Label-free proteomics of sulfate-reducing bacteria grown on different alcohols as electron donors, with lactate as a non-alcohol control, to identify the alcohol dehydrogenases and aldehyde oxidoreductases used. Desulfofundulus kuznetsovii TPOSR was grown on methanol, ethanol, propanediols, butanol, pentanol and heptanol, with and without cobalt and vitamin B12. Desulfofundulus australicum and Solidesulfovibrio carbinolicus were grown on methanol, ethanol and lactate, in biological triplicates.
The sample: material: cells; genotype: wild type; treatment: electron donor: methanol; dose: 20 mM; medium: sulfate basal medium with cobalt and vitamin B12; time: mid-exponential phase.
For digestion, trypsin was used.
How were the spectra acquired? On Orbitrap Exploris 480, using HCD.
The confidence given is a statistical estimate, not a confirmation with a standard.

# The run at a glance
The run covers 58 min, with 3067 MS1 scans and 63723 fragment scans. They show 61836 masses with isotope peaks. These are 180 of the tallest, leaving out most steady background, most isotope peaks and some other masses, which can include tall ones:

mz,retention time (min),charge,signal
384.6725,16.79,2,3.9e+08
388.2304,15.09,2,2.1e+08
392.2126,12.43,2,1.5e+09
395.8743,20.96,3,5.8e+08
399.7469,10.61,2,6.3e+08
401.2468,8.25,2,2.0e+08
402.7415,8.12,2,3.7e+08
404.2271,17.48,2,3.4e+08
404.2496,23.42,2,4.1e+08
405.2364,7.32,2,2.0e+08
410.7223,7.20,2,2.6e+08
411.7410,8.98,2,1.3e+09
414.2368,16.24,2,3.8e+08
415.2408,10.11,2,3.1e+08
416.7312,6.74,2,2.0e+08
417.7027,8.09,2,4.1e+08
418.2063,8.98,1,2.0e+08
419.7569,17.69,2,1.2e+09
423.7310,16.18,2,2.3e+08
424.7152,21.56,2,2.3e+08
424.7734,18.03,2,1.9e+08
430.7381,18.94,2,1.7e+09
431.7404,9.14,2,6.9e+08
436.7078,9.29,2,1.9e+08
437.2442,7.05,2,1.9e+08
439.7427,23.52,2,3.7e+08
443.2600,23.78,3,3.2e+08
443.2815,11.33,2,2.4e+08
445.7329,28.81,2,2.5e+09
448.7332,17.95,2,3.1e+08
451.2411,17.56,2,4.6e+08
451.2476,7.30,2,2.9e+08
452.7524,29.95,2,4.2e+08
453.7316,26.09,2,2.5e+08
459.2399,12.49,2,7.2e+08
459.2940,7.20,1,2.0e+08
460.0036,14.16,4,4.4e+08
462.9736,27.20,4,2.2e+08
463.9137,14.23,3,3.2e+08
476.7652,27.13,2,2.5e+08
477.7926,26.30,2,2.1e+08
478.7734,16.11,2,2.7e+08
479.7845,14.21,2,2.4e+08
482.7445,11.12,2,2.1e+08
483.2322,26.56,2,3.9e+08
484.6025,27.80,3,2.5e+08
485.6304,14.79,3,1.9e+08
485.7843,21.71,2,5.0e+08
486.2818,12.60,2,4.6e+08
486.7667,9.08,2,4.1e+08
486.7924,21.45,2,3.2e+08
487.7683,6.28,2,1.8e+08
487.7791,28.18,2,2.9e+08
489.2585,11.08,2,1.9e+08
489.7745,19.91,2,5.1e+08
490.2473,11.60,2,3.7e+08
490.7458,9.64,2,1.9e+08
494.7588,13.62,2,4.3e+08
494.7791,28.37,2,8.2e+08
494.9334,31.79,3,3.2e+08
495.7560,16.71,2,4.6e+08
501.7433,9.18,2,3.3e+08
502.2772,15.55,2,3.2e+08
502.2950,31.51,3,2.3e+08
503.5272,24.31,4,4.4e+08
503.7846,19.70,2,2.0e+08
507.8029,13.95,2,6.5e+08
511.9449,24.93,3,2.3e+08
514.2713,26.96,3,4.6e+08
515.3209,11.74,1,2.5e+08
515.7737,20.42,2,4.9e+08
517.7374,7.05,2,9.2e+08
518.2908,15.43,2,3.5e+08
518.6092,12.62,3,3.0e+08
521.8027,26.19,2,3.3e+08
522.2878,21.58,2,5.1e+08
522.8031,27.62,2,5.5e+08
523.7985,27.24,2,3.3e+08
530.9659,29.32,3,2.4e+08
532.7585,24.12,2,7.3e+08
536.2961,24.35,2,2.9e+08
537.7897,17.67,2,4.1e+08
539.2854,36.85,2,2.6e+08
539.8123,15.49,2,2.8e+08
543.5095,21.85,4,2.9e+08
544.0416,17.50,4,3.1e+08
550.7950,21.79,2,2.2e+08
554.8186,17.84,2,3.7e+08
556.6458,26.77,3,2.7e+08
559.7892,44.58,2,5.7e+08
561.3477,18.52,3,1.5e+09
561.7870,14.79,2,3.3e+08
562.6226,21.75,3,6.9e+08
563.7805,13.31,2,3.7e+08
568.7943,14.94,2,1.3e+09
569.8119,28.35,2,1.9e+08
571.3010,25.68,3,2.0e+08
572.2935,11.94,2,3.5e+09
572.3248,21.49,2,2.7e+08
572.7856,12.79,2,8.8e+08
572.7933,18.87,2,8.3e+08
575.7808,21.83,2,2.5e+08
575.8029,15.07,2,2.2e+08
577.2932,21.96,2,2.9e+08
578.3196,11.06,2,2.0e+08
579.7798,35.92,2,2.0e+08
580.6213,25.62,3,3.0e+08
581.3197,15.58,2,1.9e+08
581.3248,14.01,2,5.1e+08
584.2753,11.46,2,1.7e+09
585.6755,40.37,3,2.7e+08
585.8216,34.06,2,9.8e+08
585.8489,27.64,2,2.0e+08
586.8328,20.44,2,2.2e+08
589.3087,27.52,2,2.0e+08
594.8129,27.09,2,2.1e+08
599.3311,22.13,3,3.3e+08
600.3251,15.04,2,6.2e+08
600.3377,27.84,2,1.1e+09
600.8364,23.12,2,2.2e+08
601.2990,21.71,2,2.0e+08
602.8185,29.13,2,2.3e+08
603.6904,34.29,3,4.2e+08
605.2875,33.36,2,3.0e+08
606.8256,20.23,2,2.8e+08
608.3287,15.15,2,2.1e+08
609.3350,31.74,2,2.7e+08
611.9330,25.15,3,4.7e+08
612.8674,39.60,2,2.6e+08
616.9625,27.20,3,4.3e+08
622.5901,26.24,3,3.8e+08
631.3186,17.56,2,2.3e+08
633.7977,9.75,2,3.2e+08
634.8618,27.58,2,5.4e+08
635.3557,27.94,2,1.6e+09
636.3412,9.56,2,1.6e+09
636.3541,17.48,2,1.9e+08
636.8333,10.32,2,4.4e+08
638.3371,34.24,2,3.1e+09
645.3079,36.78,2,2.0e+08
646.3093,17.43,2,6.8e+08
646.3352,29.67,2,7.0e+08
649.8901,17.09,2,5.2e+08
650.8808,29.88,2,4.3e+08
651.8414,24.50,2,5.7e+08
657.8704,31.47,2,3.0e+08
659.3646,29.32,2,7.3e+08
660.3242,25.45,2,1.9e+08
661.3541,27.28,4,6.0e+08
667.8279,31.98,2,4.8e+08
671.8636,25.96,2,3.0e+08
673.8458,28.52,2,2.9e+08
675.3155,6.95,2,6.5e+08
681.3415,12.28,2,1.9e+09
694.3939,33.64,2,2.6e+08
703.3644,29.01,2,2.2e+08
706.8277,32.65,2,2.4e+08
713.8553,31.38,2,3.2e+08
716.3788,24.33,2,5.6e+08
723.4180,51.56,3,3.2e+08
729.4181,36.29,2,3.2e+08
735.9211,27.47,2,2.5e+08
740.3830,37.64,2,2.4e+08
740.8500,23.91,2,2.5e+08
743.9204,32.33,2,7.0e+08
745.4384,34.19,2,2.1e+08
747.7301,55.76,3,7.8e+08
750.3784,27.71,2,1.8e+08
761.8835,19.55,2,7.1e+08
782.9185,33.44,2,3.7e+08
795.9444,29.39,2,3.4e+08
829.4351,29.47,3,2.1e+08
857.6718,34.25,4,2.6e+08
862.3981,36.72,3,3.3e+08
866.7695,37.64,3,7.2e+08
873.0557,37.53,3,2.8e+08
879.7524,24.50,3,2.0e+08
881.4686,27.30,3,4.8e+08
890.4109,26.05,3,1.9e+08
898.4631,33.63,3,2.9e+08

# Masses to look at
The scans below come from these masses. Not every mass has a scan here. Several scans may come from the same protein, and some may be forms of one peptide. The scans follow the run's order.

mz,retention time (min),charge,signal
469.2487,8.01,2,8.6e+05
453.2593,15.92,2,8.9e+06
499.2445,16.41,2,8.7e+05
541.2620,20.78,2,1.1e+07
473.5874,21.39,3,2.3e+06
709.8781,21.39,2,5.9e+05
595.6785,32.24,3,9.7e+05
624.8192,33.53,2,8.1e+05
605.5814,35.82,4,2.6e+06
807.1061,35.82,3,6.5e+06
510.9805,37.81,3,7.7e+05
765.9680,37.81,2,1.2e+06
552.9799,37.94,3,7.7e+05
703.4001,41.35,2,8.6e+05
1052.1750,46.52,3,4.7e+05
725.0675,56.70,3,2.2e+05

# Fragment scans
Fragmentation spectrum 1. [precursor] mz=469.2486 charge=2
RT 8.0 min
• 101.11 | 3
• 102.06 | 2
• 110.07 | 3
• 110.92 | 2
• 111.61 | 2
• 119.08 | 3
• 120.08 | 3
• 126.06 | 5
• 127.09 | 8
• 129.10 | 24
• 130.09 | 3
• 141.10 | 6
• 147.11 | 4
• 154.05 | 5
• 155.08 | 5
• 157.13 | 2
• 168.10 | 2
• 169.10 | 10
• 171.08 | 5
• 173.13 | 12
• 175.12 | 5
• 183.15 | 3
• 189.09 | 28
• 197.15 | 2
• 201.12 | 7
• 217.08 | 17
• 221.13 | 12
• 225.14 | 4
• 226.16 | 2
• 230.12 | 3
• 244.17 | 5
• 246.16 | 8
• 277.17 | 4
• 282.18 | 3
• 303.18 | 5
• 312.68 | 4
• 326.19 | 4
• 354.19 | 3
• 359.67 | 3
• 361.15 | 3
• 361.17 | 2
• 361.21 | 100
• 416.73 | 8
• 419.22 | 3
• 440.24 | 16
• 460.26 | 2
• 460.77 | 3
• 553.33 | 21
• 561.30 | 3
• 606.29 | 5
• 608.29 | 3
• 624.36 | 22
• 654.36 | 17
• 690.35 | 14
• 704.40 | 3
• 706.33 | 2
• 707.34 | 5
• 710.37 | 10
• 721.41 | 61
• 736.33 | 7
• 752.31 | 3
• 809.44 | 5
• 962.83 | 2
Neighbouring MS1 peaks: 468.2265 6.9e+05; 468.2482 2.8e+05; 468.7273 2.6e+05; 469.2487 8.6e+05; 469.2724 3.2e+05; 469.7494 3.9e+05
Sequences that fit:
1. SEPALHQR (very high, 99%)
Identified fragments:
* 102.06 = immonium E
* 110.07 = immonium H
* 141.10 = int. PA-CO
* 169.10 = int. PA
* 175.12 = y1
* 189.09 = a2
* 217.08 = b2
* 277.17 = y4++
* 282.18 = int. PAL
* 303.18 = y2
* 312.68 = y5++
* 361.21 = y6++
* 416.73 = y7-H2O++
* 440.24 = y3
* 553.33 = y4
* 624.36 = y5
* 721.41 = y6

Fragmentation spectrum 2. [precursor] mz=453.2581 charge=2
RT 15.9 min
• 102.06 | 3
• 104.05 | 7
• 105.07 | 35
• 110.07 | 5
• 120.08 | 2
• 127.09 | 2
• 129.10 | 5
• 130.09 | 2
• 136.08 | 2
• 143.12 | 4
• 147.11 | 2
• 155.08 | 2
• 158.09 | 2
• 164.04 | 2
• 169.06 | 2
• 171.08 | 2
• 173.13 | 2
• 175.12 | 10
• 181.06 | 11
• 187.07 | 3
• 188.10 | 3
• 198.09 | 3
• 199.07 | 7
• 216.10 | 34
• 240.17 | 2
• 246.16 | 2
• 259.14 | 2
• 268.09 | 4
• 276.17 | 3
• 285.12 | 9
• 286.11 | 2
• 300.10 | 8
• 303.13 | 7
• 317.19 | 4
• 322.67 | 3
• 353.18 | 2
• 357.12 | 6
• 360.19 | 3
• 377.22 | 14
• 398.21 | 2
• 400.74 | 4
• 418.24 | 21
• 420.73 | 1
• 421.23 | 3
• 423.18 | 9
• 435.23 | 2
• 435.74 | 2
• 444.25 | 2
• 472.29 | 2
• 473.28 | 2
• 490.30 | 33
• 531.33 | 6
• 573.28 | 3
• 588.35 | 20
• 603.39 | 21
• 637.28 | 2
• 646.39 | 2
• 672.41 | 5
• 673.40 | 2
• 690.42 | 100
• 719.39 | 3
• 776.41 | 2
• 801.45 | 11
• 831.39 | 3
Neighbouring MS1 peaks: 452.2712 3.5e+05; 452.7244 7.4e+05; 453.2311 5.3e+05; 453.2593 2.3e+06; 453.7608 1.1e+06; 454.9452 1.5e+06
Sequences that fit:
1. SQSILTTR (very high, 99%)
Identified fragments:
* 158.09 = y1-NH3
* 175.12 = y1
* 188.10 = a2
* 198.09 = b2-H2O
* 199.07 = b2-NH3
* 216.10 = b2
* 259.14 = y2-NH3
* 276.17 = y2
* 285.12 = b3-H2O
* 286.11 = b3-NH3
* 303.13 = b3
* 360.19 = y3-NH3
* 377.22 = y3
* 398.21 = b4-H2O
* 400.74 = y7-H2O++
* 444.25 = p-H2O++
* 472.29 = y4-H2O
* 473.28 = y4-NH3
* 490.30 = y4
* 603.39 = y5
* 672.41 = y6-H2O
* 673.40 = y6-NH3
* 690.42 = y6
* 801.45 = y7-NH3

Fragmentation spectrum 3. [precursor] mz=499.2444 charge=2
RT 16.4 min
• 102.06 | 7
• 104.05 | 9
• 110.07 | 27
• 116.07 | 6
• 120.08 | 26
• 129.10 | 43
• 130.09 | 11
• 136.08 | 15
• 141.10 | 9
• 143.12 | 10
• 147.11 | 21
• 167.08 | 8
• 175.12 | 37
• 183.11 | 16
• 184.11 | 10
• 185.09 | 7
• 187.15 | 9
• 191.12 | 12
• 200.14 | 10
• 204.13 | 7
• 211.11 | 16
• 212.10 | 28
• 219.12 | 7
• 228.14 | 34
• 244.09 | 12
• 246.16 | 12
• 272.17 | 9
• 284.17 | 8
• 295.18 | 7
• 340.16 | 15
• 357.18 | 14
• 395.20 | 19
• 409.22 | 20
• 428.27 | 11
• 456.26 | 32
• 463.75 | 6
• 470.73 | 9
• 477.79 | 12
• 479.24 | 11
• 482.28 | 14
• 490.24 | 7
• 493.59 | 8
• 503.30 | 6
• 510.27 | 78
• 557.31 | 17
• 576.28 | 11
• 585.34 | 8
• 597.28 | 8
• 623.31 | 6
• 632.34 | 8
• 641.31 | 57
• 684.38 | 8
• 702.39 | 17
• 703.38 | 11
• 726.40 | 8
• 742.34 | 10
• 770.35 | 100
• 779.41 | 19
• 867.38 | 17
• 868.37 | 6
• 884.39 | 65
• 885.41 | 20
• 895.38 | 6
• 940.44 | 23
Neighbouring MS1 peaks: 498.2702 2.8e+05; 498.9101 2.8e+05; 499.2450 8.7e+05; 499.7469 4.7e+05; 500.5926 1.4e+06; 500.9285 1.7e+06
Sequences that fit:
1. LNEMTYAR (very high, 99%)
Identified fragments:
* 102.06 = immonium E
* 104.05 = immonium M
* 136.08 = immonium Y
* 175.12 = y1
* 200.14 = a2
* 211.11 = b2-NH3
* 228.14 = b2
* 244.09 = int. NE
* 246.16 = y2
* 340.16 = b3-NH3
* 357.18 = b3
* 409.22 = y3
* 490.24 = p-H2O++
* 510.27 = y4
* 641.31 = y5
* 770.35 = y6
* 867.38 = y7-NH3
* 884.39 = y7

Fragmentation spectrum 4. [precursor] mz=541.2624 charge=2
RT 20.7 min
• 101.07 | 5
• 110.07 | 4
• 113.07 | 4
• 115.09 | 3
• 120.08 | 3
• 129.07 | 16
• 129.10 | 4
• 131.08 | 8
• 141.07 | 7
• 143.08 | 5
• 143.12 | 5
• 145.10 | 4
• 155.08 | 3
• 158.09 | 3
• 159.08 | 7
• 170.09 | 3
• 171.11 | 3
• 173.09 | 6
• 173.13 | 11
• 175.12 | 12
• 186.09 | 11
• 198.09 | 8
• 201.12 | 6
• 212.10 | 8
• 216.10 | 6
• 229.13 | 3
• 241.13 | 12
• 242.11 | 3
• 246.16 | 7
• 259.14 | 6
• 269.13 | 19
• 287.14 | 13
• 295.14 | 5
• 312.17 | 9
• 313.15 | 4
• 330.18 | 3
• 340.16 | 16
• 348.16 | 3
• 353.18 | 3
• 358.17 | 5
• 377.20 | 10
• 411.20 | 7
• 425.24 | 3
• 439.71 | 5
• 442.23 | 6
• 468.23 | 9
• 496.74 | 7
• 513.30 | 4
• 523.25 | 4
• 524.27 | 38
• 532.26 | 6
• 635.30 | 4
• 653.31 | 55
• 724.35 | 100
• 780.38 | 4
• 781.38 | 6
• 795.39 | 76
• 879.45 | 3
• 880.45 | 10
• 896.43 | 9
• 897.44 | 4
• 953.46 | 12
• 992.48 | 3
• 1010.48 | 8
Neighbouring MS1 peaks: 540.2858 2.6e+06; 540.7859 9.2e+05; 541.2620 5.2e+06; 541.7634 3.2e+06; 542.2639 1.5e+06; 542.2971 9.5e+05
Sequences that fit:
1. AGGTAAEFMAR (very high, 99%)
Identified fragments:
* 101.07 = a2
* 115.09 = int. AA-CO
* 120.08 = immonium F
* 129.07 = b2
* 131.08 = int. GT-CO
* 141.07 = int. GT-H2O
* 143.08 = int. AA
* 145.10 = int. TA-CO
* 155.08 = int. TA-H2O
* 158.09 = a3
* 159.08 = int. GT
* 173.09 = int. TA
* 175.12 = y1
* 186.09 = b3
* 198.09 = int. GGT-H2O
* 216.10 = int. GGT
* 229.13 = y2-NH3
* 246.16 = y2
* 259.14 = a4
* 269.13 = b4-H2O
* 287.14 = b4
* 330.18 = a5
* 340.16 = b5-H2O
* 348.16 = int. AEF
* 358.17 = b5
* 377.20 = y3
* 411.20 = b6-H2O
* 439.71 = y8-H2O++
* 468.23 = y9-H2O++
* 496.74 = y10-H2O++
* 524.27 = y4
* 532.26 = p-H2O++
* 635.30 = y5-H2O
* 653.31 = y5
* 724.35 = y6
* 795.39 = y7
* 896.43 = y8
* 953.46 = y9
* 992.48 = y10-H2O
* 1010.48 = y10

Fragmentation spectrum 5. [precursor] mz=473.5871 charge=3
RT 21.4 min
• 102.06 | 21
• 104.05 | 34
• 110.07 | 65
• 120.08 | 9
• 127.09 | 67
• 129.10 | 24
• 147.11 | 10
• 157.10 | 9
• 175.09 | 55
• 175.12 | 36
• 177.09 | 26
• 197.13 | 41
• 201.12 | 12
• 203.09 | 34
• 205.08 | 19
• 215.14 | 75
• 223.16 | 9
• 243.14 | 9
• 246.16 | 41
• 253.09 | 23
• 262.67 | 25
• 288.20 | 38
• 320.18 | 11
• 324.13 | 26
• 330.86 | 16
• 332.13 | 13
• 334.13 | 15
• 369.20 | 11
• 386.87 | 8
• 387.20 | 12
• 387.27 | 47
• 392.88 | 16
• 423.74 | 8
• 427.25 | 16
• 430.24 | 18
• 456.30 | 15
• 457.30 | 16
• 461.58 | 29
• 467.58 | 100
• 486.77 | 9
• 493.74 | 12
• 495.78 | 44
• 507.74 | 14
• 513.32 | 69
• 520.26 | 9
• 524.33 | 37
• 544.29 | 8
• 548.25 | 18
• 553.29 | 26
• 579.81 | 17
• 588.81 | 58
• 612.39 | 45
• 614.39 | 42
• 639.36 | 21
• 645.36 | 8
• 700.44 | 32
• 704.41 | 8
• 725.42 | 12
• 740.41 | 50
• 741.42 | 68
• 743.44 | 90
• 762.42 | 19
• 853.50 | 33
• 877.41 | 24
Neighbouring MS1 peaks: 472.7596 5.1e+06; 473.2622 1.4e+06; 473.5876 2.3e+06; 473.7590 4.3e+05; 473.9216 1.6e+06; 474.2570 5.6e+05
Sequences that fit:
1. ELADHLTDHVLR (very high, 99%)
Identified fragments:
* 102.06 = a1
* 110.07 = immonium H
* 175.12 = y1
* 215.14 = a2
* 243.14 = b2
* 253.09 = int. DH
* 262.67 = y4++
* 288.20 = y2
* 320.18 = y5++
* 324.13 = int. ADH
* 369.20 = y9+++
* 387.27 = y3
* 392.88 = y10+++
* 427.25 = y7++
* 467.58 = p-H2O+++
* 486.77 = y8-H2O++
* 495.78 = y8++
* 507.74 = b9-H2O++
* 524.33 = y4
* 544.29 = y9-H2O++
* 548.25 = b5-H2O
* 553.29 = y9++
* 579.81 = y10-H2O++
* 588.81 = y10++
* 639.36 = y5
* 645.36 = y11++
* 740.41 = y6
* 853.50 = y7
* 877.41 = b8-H2O

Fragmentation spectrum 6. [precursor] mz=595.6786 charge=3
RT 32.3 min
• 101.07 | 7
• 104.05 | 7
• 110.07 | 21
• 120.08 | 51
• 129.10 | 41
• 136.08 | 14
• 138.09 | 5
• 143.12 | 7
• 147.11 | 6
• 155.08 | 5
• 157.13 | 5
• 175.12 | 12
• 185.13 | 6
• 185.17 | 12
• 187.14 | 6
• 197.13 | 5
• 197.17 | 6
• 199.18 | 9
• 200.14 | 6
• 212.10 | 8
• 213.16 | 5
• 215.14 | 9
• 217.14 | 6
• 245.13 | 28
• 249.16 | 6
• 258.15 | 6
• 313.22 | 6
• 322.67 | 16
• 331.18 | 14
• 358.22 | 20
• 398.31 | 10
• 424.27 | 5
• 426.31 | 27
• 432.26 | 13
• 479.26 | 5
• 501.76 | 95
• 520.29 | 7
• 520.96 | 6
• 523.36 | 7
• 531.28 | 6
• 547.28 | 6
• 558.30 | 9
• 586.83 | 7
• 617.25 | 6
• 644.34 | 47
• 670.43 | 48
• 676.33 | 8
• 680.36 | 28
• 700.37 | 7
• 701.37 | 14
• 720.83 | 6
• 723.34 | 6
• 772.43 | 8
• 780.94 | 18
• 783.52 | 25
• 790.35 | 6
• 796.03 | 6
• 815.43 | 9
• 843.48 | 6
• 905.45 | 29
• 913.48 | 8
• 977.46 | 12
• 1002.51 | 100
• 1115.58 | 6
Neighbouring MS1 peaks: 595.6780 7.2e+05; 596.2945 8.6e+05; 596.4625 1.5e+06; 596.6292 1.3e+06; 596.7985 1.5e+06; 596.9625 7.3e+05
Sequences that fit:
1. KALIPFLPGGFPDKER (very high, 99%)
Identified fragments:
* 120.08 = immonium F
* 155.08 = int. PG
* 157.13 = int. AL-CO
* 175.12 = y1
* 185.13 = int. AL
* 200.14 = b2
* 212.10 = int. PGG
* 217.14 = int. PF-CO
* 245.13 = int. PF
* 313.22 = b3
* 322.67 = y5++
* 358.22 = int. IPF
* 398.31 = a4
* 426.31 = b4
* 432.26 = y3
* 501.76 = y9++
* 523.36 = b5
* 547.28 = y4
* 558.30 = y10++
* 644.34 = y5
* 670.43 = b6
* 680.36 = y12++
* 783.52 = b7
* 905.45 = y8
* 1002.51 = y9
* 1115.58 = y10

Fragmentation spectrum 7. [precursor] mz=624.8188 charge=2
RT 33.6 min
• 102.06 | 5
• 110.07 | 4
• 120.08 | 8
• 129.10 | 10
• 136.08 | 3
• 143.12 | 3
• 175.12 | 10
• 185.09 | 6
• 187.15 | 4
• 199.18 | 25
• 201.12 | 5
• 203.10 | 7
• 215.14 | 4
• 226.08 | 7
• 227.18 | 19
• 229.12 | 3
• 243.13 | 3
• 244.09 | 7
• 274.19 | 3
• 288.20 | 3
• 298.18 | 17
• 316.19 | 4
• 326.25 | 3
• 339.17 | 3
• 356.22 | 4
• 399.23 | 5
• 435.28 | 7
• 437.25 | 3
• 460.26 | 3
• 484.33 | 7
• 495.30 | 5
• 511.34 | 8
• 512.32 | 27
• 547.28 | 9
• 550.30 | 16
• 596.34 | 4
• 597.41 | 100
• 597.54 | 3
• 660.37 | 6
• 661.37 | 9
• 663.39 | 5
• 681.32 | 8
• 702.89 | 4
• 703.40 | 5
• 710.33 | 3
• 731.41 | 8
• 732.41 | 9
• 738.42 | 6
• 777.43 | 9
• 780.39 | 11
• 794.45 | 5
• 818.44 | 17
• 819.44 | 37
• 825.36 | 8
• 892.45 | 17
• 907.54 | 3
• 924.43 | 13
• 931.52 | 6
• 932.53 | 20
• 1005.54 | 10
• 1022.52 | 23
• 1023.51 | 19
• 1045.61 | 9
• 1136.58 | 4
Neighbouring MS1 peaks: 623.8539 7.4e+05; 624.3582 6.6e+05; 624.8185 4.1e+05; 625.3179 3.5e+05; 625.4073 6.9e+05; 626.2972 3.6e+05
Sequences that fit:
1. ENLDNIDFLR (very high, 99%)
Identified fragments:
* 102.06 = a1
* 120.08 = immonium F
* 175.12 = y1
* 226.08 = b2-H2O
* 244.09 = b2
* 288.20 = y2
* 339.17 = b3-H2O
* 435.28 = y3
* 550.30 = y4
* 663.39 = y5
* 681.32 = b6-H2O
* 777.43 = y6
* 892.45 = y7
* 1005.54 = y8

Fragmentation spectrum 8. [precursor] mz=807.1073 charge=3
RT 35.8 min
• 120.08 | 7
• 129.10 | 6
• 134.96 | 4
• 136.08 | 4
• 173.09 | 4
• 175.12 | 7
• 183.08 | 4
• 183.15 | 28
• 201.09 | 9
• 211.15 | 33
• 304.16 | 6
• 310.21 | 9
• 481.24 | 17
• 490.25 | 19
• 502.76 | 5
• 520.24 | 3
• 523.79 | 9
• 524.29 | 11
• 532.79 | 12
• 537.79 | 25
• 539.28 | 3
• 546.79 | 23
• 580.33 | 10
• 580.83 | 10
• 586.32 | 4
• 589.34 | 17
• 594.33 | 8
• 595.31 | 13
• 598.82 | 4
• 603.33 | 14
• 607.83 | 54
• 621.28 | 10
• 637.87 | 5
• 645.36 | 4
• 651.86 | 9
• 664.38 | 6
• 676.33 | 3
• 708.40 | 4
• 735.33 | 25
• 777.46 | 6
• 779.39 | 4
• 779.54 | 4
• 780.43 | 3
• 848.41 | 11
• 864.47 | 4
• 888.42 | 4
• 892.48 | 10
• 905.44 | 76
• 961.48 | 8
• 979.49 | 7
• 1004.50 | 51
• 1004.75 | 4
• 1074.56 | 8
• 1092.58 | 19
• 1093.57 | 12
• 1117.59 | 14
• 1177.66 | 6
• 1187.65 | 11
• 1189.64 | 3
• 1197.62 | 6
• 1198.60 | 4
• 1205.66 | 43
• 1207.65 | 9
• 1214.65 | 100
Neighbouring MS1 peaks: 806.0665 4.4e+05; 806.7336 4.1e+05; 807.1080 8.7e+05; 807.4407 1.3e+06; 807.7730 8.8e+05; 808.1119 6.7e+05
Sequences that fit:
1. EALDKHGLDLIPLVGLNTSEER (very high, 99%)
Identified fragments:
* 173.09 = a2
* 175.12 = y1
* 183.08 = b2-H2O
* 183.15 = int. IP-CO
* 201.09 = b2
* 211.15 = int. IP
* 304.16 = y2
* 310.21 = int. PLV
* 481.24 = b9-H2O++
* 490.25 = b9++
* 502.76 = y9++
* 520.24 = y4
* 537.79 = b10-H2O++
* 539.28 = b5-H2O
* 546.79 = b10++
* 594.33 = b11-H2O++
* 598.82 = y11-H2O++
* 603.33 = b11++
* 607.83 = y11++
* 621.28 = y5
* 651.86 = b12++
* 676.33 = b6-H2O
* 708.40 = b13++
* 735.33 = y6
* 848.41 = y7
* 864.47 = b8
* 888.42 = y8-NH3
* 905.44 = y8
* 961.48 = b9-H2O
* 979.49 = b9
* 1004.50 = y9
* 1074.56 = b10-H2O
* 1092.58 = b10
* 1117.59 = y10
* 1177.66 = a11
* 1187.65 = b11-H2O
* 1197.62 = y11-NH3
* 1205.66 = b11
* 1214.65 = y11

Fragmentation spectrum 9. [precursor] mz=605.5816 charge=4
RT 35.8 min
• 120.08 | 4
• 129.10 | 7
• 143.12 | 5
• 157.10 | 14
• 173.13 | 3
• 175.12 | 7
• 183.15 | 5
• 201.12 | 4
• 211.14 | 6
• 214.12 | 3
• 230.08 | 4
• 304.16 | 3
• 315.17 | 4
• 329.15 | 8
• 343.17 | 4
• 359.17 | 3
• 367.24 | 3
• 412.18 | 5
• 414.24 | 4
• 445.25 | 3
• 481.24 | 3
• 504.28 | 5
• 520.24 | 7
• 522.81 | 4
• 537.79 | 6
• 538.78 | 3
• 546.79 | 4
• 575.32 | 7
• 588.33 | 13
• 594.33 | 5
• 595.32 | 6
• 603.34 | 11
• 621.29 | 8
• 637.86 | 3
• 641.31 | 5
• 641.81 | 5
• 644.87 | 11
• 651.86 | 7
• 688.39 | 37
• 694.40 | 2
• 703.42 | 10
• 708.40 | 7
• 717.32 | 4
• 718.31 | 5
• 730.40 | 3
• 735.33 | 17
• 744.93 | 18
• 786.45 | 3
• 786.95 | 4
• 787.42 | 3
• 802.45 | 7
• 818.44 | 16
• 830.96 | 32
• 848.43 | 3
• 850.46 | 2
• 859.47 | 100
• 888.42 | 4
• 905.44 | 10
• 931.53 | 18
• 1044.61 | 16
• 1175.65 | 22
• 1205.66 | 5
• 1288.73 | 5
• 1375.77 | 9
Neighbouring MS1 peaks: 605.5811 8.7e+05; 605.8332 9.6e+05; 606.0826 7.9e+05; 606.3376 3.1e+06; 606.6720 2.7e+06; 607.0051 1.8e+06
Same neutral mass as scan 8, in a different charge state and at about the same time. Shared peaks include scan 8's b13++, y1, y2, y4, y5, y6, y7 and y8.
Sequences that fit:
1. EALDKHGLDLIPLVGLNTSEER (very high, 99%)
Identified fragments:
* 175.12 = y1
* 304.16 = y2
* 359.17 = y6-H2O++
* 367.24 = int. PLVG
* 481.24 = b9-H2O++
* 520.24 = y4
* 537.79 = b10-H2O++
* 546.79 = b10++
* 594.33 = b11-H2O++
* 603.34 = b11++
* 621.29 = y5
* 651.86 = b12++
* 708.40 = b13++
* 717.32 = y6-H2O
* 718.31 = y6-NH3
* 735.33 = y6
* 786.45 = b15++
* 786.95 = b15++ 13C
* 848.43 = y7
* 888.42 = y8-NH3
* 905.44 = y8
* 1205.66 = b11
Probably co-isolated: VGGDISIMLLDKASLER/3 at m/z 606.34, with b2 157.10, b3 214.12, b4 329.15, y4 504.28, y5 575.32, y6 703.42, y7 818.44, y8 931.53, y9 1044.61, y10 1175.65, y11 1288.73, y12 1375.77

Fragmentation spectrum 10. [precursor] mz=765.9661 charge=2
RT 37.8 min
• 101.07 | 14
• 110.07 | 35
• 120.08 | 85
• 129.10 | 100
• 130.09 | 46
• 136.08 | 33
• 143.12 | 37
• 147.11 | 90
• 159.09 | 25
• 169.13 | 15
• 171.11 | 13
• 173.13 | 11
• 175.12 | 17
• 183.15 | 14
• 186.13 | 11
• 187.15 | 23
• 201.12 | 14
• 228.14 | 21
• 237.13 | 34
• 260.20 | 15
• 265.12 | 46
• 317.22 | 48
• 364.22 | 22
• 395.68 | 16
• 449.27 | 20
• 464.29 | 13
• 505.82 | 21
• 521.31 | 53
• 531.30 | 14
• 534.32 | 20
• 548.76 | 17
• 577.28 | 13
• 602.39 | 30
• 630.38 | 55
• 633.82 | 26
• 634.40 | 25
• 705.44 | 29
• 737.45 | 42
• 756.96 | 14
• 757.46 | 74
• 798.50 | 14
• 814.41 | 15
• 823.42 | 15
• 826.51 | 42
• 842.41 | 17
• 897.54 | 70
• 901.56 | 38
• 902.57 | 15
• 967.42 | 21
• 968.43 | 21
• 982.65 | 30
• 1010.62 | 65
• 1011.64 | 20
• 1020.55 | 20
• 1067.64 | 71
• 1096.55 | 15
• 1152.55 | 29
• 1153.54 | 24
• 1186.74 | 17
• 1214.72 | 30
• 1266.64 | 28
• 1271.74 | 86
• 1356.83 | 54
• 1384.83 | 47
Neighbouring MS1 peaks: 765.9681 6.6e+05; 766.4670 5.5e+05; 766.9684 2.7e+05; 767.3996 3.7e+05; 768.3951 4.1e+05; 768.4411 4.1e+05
Sequences that fit:
1. RIFNVPVALGFGIK (very high, 99%)
Identified fragments:
* 120.08 = immonium F
* 129.10 = y1-H2O
* 130.09 = y1-NH3
* 143.12 = int. VA-CO
* 147.11 = y1
* 171.11 = int. VA
* 260.20 = y2
* 317.22 = y3
* 449.27 = b8++
* 464.29 = y4
* 505.82 = b9++
* 521.31 = y5
* 531.30 = b4
* 534.32 = b10++
* 602.39 = a5
* 630.38 = b5
* 634.40 = y6
* 705.44 = y7
* 756.96 = p-H2O++
* 757.46 = p-NH3++
* 826.51 = b7
* 897.54 = b8
* 901.56 = y9
* 1010.62 = b9
* 1067.64 = b10
* 1214.72 = b11
* 1271.74 = b12
* 1356.83 = a13
* 1384.83 = b13

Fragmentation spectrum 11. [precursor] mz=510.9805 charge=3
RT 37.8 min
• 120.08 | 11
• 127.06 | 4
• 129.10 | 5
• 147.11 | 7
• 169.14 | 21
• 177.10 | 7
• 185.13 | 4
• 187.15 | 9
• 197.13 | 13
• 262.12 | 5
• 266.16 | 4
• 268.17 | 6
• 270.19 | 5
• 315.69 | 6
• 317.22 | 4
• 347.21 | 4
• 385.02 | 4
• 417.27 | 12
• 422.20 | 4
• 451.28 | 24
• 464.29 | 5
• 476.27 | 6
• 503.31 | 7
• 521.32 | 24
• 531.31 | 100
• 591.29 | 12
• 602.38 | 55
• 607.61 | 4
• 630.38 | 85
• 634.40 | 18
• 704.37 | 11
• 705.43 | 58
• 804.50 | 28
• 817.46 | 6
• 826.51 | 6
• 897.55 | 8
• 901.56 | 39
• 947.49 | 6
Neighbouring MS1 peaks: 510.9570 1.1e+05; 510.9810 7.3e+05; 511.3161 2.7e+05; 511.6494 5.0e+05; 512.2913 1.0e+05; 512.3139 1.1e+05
The same neutral mass as scan 10, at another charge and at about the same time. The peaks in common include that scan's b8, y1, y3, y4, y5, y6, y7 and y9.
Sequences that fit:
1. RIFNVPVALGFGIK (very high, 99%)
Identified fragments:
* 120.08 = immonium F
* 129.10 = y1-H2O
* 147.11 = y1
* 169.14 = int. VP-CO
* 185.13 = int. AL
* 197.13 = int. VP
* 262.12 = int. FN
* 266.16 = b4++
* 268.17 = int. PVA
* 270.19 = b2
* 315.69 = b5++
* 317.22 = y3
* 417.27 = b3
* 451.28 = y9++
* 464.29 = y4
* 521.32 = y5
* 531.31 = b4
* 602.38 = a5
* 630.38 = b5
* 634.40 = y6
* 705.43 = y7
* 804.50 = y8
* 826.51 = b7
* 897.55 = b8
* 901.56 = y9

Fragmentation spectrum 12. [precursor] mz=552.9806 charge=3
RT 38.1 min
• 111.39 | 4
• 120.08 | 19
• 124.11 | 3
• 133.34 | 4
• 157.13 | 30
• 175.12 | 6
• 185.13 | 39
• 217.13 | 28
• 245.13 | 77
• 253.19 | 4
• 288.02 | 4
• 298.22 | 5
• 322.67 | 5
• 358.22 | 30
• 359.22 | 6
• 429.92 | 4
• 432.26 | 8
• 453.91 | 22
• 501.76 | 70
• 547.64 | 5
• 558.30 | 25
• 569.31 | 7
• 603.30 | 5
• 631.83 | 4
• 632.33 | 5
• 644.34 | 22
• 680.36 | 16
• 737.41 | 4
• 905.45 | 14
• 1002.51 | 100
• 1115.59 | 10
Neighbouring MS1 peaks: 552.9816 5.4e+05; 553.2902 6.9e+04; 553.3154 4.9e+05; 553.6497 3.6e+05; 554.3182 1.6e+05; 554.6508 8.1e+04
Compared with scan 6, the neutral mass is about 128.09 Da lighter. Shared peaks include that scan's y5, y5++, y8, y9, y9++, y10, y10++ and y12++. Shifted by that mass: scan 6's b3 to 185.13 (b2 here), b4 to 298.22 (b3 here).
Sequences that fit:
1. ALIPFLPGGFPDKER (very high, 99%)
Identified fragments:
* 120.08 = immonium F
* 157.13 = a2
* 175.12 = y1
* 185.13 = b2
* 217.13 = int. PF-CO
* 245.13 = int. PF
* 298.22 = b3
* 322.67 = y5++
* 358.22 = int. IPF
* 432.26 = y3
* 453.91 = y12+++
* 501.76 = y9++
* 558.30 = y10++
* 569.31 = int. PFLPGG
* 644.34 = y5
* 680.36 = y12++
* 905.45 = y8
* 1002.51 = y9
* 1115.59 = y10

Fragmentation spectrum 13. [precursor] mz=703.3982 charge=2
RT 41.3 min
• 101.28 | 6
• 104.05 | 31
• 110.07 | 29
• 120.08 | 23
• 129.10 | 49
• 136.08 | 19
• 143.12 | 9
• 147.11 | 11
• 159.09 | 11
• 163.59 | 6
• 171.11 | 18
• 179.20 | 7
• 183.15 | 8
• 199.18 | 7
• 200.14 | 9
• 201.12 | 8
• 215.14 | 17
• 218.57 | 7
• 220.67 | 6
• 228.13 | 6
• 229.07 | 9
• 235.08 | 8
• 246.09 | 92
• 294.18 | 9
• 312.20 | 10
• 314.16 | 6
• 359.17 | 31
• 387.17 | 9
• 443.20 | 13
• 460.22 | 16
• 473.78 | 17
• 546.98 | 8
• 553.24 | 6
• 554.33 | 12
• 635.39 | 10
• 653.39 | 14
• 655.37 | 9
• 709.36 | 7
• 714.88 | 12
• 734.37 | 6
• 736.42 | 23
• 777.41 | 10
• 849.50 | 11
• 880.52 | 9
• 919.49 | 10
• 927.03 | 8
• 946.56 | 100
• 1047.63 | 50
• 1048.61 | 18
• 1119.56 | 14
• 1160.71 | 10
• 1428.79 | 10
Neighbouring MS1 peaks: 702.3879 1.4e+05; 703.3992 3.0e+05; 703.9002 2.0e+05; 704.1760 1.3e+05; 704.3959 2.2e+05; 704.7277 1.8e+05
Sequences that fit:
1. MNITPITLEVFK (very high, 99%)
Identified fragments:
* 104.05 = immonium M
* 120.08 = immonium F
* 129.10 = y1-H2O
* 147.11 = y1
* 200.14 = int. NI-CO
* 215.14 = int. IT
* 228.13 = int. NI
* 229.07 = b2-NH3
* 246.09 = b2
* 294.18 = y2
* 312.20 = int. ITP
* 359.17 = b3
* 443.20 = b4-NH3
* 460.22 = b4
* 473.78 = y8++
* 554.33 = int. PITLE
* 635.39 = y5
* 653.39 = int. PITLEV
* 736.42 = y6
* 849.50 = y7
* 946.56 = y8
* 1047.63 = y9
* 1160.71 = y10

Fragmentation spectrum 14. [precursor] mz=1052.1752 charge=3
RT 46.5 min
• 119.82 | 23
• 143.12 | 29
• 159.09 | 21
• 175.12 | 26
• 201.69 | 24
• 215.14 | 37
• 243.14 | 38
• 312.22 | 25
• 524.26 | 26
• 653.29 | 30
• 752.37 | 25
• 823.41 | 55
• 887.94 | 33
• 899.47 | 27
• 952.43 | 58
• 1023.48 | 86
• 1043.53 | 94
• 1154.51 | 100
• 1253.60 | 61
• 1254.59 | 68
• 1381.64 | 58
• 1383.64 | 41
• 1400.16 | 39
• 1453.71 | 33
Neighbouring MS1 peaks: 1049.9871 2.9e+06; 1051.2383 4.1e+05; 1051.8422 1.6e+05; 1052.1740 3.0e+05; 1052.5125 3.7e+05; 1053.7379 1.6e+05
Sequences that fit:
1. ELLNSDARPYGGSGLGNAGAVMAEAVESFDR selected as M+1 (moderate, 65%)
2. ELLNSDARPYGGSGLGN[+0.9840]AGAVMAEAVESFDR (very low, 20%)
Either deamidation, or the instrument picked a heavier isotope.
Identified fragments for the first candidate:
* 175.12 = y1
* 215.14 = a2
* 243.14 = b2
* 653.29 = y5
* 752.37 = y6
* 823.41 = y7
* 899.47 = b8
* 952.43 = y8
* 1023.48 = y9
* 1154.51 = y10
* 1253.60 = y11
* 1254.59 = y11 13C
* 1381.64 = y13

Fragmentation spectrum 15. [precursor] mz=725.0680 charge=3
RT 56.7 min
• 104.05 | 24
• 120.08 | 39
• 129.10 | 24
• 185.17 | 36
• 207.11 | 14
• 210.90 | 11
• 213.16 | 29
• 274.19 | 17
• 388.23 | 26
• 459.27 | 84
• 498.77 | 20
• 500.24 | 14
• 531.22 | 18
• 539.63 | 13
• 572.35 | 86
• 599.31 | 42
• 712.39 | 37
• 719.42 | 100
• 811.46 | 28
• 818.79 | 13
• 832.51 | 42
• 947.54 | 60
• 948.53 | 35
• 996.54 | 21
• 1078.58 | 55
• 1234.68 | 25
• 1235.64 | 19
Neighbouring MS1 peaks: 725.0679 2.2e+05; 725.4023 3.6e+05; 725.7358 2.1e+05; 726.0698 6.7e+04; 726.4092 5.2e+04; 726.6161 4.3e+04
Sequences that fit:
1. IVAEGEIVQGVMDLFLANVR (very high, 99%)
Identified fragments:
* 104.05 = immonium M
* 120.08 = immonium F
* 185.17 = a2
* 213.16 = b2
* 274.19 = y2
* 388.23 = y3
* 459.27 = y4
* 572.35 = y5
* 599.31 = b6
* 712.39 = b7
* 719.42 = y6
* 811.46 = b8
* 832.51 = y7
* 947.54 = y8
* 996.54 = b10
* 1078.58 = y9
* 1234.68 = y11

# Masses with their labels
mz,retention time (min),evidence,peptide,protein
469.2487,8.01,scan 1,SEPALHQR,glgB
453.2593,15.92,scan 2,SQSILTTR,trpA
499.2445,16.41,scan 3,LNEMTYAR,glgB
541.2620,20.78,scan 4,AGGTAAEFMAR,trpA
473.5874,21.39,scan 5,ELADHLTDHVLR,glgB
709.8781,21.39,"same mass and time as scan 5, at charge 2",ELADHLTDHVLR,glgB
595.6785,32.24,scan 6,KALIPFLPGGFPDKER,trpA
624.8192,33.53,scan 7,ENLDNIDFLR,glgB
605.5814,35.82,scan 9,EALDKHGLDLIPLVGLNTSEER,trpA
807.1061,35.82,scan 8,EALDKHGLDLIPLVGLNTSEER,trpA
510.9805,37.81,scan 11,RIFNVPVALGFGIK,trpA
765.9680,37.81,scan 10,RIFNVPVALGFGIK,trpA
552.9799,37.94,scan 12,ALIPFLPGGFPDKER,trpA
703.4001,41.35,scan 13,MNITPITLEVFK,5-oxoprolinase (A0A4V0YR01)
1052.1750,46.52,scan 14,ELLNSDARPYGGSGLGNAGAVMAEAVESFDR selected as M+1 (uncertain),glgB
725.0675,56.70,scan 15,IVAEGEIVQGVMDLFLANVR,5-oxoprolinase (A0A4V0YR01)

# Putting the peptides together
- Scans 1, 3, 5, 7 and 14: 5 peptides of 1,4-alpha-glucan branching enzyme GlgB (glgB, A0A4P6HXL1, Solidesulfovibrio carbinolicus). These scans cover residues 182-193, 346-355, 357-364, 525-532 and 591-621 of its 640 residues.
- Scans 2, 4, 6, 8, 9, 10, 11 and 12: 6 peptides of Tryptophan synthase alpha chain (trpA, A0A4P6HPG4, Solidesulfovibrio carbinolicus). These scans cover residues 2-9, 19-34, 142-163, 203-216 and 243-253 of its 256 residues.
- Scans 13 and 15: 2 peptides of 5-oxoprolinase (C3Y92_12935, A0A4V0YR01, Solidesulfovibrio carbinolicus). These scans cover residues 1-12 and 152-171 of its 521 residues.